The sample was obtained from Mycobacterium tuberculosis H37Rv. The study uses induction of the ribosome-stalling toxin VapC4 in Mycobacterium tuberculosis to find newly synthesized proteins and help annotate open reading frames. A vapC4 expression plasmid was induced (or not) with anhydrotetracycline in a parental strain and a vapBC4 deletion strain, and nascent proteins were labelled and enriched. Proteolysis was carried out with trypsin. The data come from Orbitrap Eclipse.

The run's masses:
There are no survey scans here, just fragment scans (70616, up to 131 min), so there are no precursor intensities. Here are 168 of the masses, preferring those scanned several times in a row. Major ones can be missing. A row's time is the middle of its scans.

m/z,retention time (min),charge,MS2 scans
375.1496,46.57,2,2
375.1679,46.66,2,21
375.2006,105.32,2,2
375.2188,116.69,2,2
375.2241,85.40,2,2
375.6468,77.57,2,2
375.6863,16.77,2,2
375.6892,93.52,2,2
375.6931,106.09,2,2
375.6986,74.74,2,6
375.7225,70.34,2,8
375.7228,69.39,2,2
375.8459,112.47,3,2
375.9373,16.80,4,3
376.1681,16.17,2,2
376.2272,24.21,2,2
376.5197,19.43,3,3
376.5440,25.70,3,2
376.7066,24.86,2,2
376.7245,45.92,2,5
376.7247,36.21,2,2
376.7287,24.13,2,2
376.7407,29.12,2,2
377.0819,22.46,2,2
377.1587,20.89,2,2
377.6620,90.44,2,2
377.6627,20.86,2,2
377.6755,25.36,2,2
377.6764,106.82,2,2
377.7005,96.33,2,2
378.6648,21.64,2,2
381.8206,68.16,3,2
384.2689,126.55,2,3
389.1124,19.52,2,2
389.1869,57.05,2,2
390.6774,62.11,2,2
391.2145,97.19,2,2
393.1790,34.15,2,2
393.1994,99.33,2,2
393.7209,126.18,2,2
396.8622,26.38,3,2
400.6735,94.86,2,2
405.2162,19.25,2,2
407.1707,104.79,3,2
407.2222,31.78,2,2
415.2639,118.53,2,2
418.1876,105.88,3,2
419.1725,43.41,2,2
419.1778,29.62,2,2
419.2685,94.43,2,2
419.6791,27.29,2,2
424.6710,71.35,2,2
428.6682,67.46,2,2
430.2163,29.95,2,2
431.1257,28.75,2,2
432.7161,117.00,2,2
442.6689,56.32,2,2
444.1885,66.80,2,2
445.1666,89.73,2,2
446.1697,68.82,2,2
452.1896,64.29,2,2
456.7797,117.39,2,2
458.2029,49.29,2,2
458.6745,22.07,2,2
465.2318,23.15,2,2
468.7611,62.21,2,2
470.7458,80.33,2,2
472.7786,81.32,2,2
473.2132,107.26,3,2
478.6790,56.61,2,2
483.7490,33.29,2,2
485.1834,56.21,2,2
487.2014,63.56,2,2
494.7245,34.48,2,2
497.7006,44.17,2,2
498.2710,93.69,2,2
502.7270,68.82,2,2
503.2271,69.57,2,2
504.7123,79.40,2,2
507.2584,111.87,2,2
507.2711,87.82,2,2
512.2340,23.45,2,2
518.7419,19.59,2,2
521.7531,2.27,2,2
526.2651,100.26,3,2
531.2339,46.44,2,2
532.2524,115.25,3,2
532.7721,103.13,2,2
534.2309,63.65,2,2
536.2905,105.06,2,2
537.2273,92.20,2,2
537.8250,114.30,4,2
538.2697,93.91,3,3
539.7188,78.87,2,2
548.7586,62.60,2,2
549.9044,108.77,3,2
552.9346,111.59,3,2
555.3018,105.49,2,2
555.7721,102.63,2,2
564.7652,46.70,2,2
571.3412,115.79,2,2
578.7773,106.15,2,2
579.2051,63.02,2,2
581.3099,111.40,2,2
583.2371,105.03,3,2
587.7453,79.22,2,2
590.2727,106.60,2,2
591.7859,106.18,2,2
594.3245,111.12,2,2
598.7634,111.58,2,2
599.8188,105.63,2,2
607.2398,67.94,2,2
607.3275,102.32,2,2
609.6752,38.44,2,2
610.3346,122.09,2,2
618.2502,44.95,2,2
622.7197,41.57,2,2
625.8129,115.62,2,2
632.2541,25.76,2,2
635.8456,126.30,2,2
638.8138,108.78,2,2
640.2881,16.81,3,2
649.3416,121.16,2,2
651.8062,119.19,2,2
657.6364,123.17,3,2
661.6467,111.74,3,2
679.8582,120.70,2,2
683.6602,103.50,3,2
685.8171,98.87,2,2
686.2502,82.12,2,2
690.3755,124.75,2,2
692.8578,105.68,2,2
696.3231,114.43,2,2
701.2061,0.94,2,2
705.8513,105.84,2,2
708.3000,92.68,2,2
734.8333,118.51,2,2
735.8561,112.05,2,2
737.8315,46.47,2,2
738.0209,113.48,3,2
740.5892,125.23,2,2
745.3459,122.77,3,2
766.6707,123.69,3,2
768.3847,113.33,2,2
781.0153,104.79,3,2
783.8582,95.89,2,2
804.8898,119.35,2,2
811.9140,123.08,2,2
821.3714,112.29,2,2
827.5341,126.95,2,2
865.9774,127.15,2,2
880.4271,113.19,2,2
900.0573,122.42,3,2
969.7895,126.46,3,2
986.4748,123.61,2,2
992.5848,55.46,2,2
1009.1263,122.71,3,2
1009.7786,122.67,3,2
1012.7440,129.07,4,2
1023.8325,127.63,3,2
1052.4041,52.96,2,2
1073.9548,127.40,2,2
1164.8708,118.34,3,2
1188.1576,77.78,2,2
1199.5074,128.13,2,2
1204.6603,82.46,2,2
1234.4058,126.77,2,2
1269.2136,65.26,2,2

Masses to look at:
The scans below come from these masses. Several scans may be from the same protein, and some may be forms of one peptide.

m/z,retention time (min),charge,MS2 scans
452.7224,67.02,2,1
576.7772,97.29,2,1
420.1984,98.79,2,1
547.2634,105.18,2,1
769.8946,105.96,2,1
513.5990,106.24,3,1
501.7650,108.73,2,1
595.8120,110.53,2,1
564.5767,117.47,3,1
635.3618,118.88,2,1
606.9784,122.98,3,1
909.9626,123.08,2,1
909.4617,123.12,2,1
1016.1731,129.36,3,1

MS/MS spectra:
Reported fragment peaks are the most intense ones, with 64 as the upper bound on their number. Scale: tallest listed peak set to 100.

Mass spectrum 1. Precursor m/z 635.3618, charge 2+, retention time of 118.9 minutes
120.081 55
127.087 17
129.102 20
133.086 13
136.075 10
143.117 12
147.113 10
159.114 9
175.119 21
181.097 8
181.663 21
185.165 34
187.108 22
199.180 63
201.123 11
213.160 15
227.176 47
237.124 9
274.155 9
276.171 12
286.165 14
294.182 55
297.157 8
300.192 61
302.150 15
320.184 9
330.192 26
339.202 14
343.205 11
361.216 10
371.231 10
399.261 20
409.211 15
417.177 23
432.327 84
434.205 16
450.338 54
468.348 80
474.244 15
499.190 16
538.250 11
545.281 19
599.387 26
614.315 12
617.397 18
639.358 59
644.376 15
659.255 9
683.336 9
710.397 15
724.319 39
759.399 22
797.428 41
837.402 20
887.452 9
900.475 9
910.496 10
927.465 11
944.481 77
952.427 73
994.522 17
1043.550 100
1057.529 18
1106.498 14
Interpreted peaks: y1 (175.119); y5 (644.376); y6 (759.399); y7 (887.452); y8 (944.481); y9 (1043.550); b2 (227.176); a2 (199.180)
First choice: IIVGQDQLVER (prob. 0.99)

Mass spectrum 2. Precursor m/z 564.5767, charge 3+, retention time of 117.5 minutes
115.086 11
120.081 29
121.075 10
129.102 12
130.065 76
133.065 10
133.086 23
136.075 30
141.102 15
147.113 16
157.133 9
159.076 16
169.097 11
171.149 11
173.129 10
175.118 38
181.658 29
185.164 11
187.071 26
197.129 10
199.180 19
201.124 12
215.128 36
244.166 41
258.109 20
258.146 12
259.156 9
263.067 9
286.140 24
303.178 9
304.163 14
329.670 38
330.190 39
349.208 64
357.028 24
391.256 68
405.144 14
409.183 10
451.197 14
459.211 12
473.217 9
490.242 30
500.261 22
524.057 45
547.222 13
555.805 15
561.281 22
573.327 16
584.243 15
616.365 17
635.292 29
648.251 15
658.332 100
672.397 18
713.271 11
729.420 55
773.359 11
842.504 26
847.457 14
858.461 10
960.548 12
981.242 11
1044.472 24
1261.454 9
Interpreted peaks: y1 (175.118); y2 (304.163); y3 (490.242); y4 (561.281); y5 (658.332); y5++ (329.670); y6 (773.359); y9 (1044.472); b3 (258.109); b4 (405.144); b6 (648.251); y3-NH3 (473.217); y11-H2O++ (635.292); b6-CH4SO (584.243); a2 (115.086)
First choice: AADM(ox)WGPSSDPAWER (prob. 0.99)

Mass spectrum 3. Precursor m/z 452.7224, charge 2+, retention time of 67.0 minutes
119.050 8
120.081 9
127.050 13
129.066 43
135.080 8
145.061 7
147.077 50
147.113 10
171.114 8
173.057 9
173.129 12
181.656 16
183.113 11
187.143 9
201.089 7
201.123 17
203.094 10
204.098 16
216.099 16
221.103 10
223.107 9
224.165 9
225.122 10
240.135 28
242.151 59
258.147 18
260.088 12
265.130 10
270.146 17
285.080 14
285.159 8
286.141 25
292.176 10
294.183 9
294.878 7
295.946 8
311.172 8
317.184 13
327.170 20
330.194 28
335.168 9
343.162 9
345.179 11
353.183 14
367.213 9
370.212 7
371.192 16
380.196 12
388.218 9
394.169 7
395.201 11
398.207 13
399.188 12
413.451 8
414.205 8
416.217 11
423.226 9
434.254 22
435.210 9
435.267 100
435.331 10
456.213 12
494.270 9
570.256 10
Interpreted peaks: y2 (147.077); y3 (204.098); y4 (317.184); b2 (173.057); b3 (286.141); b4 (414.205); y2-H2O (129.066); b6-H2O (570.256); a2 (145.061); a3 (258.147)
First choice: GDLQSSLGAG (prob. 0.99)

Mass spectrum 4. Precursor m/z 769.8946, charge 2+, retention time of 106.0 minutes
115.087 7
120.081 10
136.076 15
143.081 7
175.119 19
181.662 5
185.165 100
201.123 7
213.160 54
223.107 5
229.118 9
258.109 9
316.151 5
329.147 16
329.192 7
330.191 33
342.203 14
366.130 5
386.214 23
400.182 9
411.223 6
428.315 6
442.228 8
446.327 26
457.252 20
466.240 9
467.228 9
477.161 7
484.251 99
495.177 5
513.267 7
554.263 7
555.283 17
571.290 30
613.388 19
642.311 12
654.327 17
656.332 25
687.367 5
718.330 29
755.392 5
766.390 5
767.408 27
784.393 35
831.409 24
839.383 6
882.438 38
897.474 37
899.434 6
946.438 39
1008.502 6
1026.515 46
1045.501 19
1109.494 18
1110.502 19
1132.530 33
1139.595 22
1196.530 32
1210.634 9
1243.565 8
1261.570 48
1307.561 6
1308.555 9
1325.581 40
Interpreted peaks: y1 (175.119); y4 (484.251); y5 (555.283); y6 (656.332); y7 (784.393); y8 (897.474); y9 (1026.515); y10 (1139.595); y11 (1210.634); b2 (143.081); b4 (329.147); b5 (400.182); b6 (513.267); b7 (642.311); b8 (755.392); y4-H2O (466.240); y4-NH3 (467.228); y7-H2O (766.390); y9-H2O (1008.502); y12-H2O++ (654.327); a2 (115.087); AAD internal (258.109)
First choice: AAADALEIQTAPPDR (prob. 0.99)
Likely interfering peptide: IVESYDLM(ox)NAGGPR (2+, m/z 769.37): b2 (213.160); y3 (329.192); b3 (342.203); y4 (386.214); y5 (457.252); y6 (571.290); y7 (718.330); y8 (831.409); y9 (946.438); y10 (1109.494); y11 (1196.530); y12 (1325.581)

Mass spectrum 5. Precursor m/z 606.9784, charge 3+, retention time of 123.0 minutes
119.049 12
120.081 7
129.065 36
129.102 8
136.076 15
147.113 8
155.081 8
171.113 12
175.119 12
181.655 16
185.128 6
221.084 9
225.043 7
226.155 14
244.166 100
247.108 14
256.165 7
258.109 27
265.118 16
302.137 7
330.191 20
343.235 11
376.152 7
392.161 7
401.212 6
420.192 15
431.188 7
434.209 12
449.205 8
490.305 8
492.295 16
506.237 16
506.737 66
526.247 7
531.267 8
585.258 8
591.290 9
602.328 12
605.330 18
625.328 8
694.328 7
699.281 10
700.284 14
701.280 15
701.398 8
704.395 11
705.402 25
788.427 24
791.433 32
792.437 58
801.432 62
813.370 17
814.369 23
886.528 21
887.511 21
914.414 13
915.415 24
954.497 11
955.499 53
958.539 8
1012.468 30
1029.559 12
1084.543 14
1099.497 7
Interpreted peaks: y1 (147.113); y5 (591.290); y7 (801.432); y7++ (401.212); y1-H2O (129.102); b5-H2O (526.247); b6-H2O (625.328); a3 (302.137)
First choice: EAETIVM(ox)NLPIC(cam)GQVK with an M+1 precursor (prob. 0.40)

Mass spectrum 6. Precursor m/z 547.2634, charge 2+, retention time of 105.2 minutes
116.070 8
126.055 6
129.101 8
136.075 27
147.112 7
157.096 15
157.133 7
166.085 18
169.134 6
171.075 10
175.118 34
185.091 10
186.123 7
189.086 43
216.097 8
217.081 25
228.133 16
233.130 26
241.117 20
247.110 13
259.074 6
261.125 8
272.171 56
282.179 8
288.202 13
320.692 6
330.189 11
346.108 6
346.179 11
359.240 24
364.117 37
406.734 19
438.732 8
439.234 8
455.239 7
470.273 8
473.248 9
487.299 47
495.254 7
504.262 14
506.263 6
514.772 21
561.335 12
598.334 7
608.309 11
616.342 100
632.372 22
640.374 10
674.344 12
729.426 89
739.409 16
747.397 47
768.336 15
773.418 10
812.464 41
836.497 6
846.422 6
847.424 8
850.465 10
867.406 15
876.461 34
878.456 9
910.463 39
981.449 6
Interpreted peaks: nothing assigned
First choice: unknown
Some peaks fit a peptide that may have been co-isolated: SEM(ox)IEQALR (2+, m/z 546.77): y1 (175.118); b2 (217.081); y2 (288.202); y3 (359.240); b3 (364.117); y4 (487.299); y5 (616.342); y6 (729.426); y7 (876.461)

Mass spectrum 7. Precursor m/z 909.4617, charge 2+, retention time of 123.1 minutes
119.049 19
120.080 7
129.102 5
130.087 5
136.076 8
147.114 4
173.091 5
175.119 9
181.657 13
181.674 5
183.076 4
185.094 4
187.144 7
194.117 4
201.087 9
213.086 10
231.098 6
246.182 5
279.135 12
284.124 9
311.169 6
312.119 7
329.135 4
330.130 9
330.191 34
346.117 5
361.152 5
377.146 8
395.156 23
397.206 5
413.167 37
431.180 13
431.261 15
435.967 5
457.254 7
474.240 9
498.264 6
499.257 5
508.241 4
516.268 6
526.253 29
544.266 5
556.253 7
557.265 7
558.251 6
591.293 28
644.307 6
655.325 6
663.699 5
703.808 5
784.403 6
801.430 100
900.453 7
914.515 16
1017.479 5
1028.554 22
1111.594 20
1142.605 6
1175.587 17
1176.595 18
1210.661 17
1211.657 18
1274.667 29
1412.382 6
Interpreted peaks: y1 (147.114); y2 (246.182); y4 (431.261); y5 (591.293); y7 (801.430); y8 (914.515); y9 (1028.554); y10 (1175.587); y11 (1274.667); b2 (201.087); b3 (330.130); b4 (431.180); b5 (544.266); b9 (1017.479); y1-H2O (129.102); y1-NH3 (130.087); y7-NH3 (784.403); y10-CH4SO (1111.594); y11-CH4SO (1210.661); b2-H2O (183.076); b3-H2O (312.119); b4-H2O (413.167); b5-H2O (526.253); a2 (173.091); a5 (516.268); precursor-H2O++ (900.453); ET-H2O internal (213.086); ET internal (231.098); C(cam)GQ internal (346.117); VM(ox)N internal (361.152); IVM(ox)N internal (474.240); PIC(cam)GQ internal (556.253); PIC(cam)GQV internal (655.325); y10 isotope (1176.595); y11-CH4SO isotope (1211.657)
First choice: EAETIVM(ox)NLPIC(cam)GQVK (prob. 0.99)

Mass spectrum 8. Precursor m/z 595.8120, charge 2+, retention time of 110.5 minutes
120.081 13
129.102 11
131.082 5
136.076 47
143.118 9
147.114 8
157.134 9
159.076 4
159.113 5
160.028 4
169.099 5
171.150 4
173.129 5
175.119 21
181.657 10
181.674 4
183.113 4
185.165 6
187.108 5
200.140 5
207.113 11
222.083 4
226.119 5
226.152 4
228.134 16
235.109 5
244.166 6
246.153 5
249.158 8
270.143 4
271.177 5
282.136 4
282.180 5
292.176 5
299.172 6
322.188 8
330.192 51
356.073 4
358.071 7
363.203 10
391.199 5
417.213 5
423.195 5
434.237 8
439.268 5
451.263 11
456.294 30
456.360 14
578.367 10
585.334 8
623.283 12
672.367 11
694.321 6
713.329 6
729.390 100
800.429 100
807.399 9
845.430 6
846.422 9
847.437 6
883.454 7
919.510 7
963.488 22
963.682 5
Interpreted peaks: y1 (175.119); y2 (246.153); y4 (456.294); y5 (585.334); y6 (672.367); y7 (729.390); y8 (800.429); y9 (963.488); b3 (228.134); b4 (391.199); y4-NH3 (439.268); a3 (200.140); a4 (363.203); YA-CO internal (207.113); YA internal (235.109); PIA internal (282.180); Y immonium (136.076)
First choice: GGLYAGSEPIAR (prob. 0.99)

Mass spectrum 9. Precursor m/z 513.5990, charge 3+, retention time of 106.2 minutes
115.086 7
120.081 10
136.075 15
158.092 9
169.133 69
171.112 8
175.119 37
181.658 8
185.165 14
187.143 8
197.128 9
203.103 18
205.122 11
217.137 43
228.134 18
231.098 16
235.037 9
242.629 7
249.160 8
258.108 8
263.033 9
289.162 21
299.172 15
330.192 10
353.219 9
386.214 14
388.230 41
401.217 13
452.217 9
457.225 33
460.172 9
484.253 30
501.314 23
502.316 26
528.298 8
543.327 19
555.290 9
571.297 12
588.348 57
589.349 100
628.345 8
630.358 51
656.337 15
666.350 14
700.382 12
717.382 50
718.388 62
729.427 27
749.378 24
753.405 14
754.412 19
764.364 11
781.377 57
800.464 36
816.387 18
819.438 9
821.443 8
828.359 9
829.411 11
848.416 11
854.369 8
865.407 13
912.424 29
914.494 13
Same neutral mass as scan 4, at another charge and at about the same time. The peaks in common include scan 4's y1, y4, y5 and y6.
Interpreted peaks: y1 (175.119); y4 (484.253); y4++ (242.629); y5 (555.290); y6 (656.337); y1-NH3 (158.092); a2 (115.086)
First choice: AAADALEIQTAPPDR (prob. 0.90)
Likely interfering peptide: INAVSPSIAR (2+, m/z 514.30): b2 (228.134); b3 (299.172); y5 (543.327); y6 (630.358); y7 (729.427); y8 (800.464)

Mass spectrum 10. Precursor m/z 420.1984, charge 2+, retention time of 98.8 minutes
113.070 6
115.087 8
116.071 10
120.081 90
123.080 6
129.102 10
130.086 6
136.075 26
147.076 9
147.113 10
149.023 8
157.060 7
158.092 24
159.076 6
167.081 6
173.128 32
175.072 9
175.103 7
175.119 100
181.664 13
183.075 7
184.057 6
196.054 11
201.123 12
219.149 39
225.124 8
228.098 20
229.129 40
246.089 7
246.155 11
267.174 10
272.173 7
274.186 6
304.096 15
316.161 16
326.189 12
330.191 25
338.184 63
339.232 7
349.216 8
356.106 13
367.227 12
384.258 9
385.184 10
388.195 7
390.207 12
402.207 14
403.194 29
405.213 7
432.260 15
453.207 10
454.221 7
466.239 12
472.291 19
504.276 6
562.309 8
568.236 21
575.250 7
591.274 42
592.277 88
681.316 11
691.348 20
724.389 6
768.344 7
Interpreted peaks: y1 (175.119); y2 (338.184); y3 (453.207); y4 (568.236); y5 (681.316); y6 (768.344); b2 (159.076); y1-NH3 (158.092); Y immonium (136.075)
First choice: ASLDDYR (prob. 0.99)

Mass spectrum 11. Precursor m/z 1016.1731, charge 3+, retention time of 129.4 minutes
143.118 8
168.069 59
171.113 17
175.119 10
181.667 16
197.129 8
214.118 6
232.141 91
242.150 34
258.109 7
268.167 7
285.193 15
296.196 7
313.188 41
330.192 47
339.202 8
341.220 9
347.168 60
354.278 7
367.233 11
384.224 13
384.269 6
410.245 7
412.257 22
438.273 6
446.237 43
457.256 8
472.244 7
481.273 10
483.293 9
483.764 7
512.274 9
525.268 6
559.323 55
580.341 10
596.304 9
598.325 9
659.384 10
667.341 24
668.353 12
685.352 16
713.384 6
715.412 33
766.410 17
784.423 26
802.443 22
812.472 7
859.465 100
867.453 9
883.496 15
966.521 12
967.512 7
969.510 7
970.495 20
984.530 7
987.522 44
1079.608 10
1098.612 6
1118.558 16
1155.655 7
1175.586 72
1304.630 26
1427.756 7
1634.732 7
Interpreted peaks: y1 (175.119); y2 (232.141); y3 (347.168); y4 (446.237); y5 (559.323); y7 (715.412); y8 (802.443); y9 (859.465); y10 (987.522); y11 (1118.558); y12 (1175.586); y13 (1304.630); y16 (1634.732); b2 (171.113); b3 (242.150); b4 (313.188); b5 (412.257); b6 (483.293); b7 (598.325); b8 (685.352); b9 (784.423); b10 (883.496); b11 (984.530); y10-H2O (969.510); y10-NH3 (970.495); b8-H2O (667.341); b9-H2O (766.410); b11-H2O (966.521); b12-H2O (1079.608); a2 (143.118); a4 (285.193); AAA internal (214.118); QE internal (258.109)
First choice: VAAAVADSVVTIESVSDQEGMQGSGVIVDGR (prob. 0.99)

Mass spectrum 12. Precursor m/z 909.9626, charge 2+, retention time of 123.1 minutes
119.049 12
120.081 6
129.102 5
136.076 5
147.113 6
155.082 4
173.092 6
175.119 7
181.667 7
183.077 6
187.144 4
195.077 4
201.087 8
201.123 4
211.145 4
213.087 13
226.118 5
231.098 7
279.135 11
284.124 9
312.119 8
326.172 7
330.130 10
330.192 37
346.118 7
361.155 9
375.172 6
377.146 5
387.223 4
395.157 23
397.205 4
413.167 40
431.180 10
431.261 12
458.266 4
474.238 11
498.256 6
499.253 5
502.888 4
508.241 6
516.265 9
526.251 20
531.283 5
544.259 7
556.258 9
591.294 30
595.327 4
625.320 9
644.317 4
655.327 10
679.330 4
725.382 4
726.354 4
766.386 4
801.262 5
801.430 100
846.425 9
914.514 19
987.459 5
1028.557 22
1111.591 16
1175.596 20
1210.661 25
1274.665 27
Interpreted peaks: y1 (147.113); y4 (431.261); y5 (591.294); y7 (801.430); y8 (914.514); y9 (1028.557); y10 (1175.596); y11 (1274.665); b2 (201.087); b3 (330.130); b4 (431.180); b5 (544.259); y1-H2O (129.102); y10-CH4SO (1111.591); y11-CH4SO (1210.661); b2-H2O (183.077); b3-H2O (312.119); b4-H2O (413.167); b5-H2O (526.251); b6-H2O (625.320); a2 (173.092); a5 (516.265); LP internal (211.145); ET-H2O internal (213.087); ET internal (231.098); C(cam)GQ internal (346.118); VM(ox)N internal (361.155); M(ox)NL internal (375.172); IVM(ox)N internal (474.238); PIC(cam)GQ internal (556.258); PIC(cam)GQV internal (655.327)
First choice: EAETIVM(ox)NLPIC(cam)GQVK with an M+1 precursor (prob. 0.99)

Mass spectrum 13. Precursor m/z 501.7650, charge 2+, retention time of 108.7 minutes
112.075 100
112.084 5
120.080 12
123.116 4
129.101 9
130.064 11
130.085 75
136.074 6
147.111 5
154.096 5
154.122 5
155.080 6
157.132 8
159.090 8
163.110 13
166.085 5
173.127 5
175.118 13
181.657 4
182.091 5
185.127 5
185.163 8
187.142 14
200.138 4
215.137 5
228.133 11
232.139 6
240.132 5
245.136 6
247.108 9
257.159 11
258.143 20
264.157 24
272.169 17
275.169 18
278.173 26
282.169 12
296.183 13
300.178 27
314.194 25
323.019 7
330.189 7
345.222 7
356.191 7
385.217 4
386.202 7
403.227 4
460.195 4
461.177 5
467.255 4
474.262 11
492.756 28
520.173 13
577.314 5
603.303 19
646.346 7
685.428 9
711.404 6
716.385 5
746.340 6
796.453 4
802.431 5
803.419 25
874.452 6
Interpreted peaks: y1 (175.118); y2 (232.139); y3 (345.222); y4 (474.262); y5 (603.303); y6 (716.385); y7 (803.419); y8 (874.452); b2-H2O (182.091); precursor-H2O++ (492.756)
First choice: QASLEELGR (prob. 0.99)

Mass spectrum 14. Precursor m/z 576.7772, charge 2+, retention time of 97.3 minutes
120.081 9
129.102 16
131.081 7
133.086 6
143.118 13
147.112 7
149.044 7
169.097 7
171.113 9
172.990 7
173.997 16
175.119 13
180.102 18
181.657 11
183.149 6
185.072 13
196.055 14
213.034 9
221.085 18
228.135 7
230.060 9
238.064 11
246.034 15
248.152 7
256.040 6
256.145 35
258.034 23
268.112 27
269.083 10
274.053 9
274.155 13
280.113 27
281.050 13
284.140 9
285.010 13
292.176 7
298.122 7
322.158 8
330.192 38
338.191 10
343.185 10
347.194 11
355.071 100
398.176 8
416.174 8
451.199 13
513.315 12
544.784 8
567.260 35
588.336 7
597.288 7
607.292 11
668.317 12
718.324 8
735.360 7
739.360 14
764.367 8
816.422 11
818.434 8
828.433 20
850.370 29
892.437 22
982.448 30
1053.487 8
Interpreted peaks: y1 (175.119); y4 (597.288); y5 (668.317); y6 (739.360); y9 (982.448); y10 (1053.487); b2 (171.113); b3 (228.135); a2 (143.118)
First choice: VAGADAAYVC(cam)R (prob. 0.90)

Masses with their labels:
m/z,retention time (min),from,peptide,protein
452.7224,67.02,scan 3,GDLQSSLGAG,fbpB
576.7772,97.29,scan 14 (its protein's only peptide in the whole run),VAGADAAYVC(cam)R,Conserved protein (O53432) (rests on one peptide)
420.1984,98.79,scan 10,ASLDDYR,tgs3
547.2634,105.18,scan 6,unlabelled,-
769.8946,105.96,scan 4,AAADALEIQTAPPDR,Possible transcriptional regulatory protein (Probably TetR-family) (O53310)
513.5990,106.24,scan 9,AAADALEIQTAPPDR,Possible transcriptional regulatory protein (Probably TetR-family) (O53310)
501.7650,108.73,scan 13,QASLEELGR,whiA
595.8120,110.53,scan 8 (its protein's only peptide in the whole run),GGLYAGSEPIAR,vapB26 (rests on one peptide)
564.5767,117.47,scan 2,AADM(ox)WGPSSDPAWER,fbpB
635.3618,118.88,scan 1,IIVGQDQLVER,moxR1
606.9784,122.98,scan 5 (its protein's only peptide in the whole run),EAETIVM(ox)NLPIC(cam)GQVK with an M+1 precursor (only a guess),"Uncharacterized protein (P96270), if the peptide is right (rests on one peptide)"
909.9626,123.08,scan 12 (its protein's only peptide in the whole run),EAETIVM(ox)NLPIC(cam)GQVK with an M+1 precursor,Uncharacterized protein (P96270) (rests on one peptide)
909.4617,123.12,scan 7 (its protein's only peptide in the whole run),EAETIVM(ox)NLPIC(cam)GQVK,Uncharacterized protein (P96270) (rests on one peptide)
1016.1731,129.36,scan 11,VAAAVADSVVTIESVSDQEGMQGSGVIVDGR,htrA1

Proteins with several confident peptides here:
- Scans 2 and 3: 2 peptides of Diacylglycerol acyltransferase/mycolyltransferase Ag85B (fbpB, P9WQP1). These scans cover residues 216-230 and 316-325 of its 325 residues.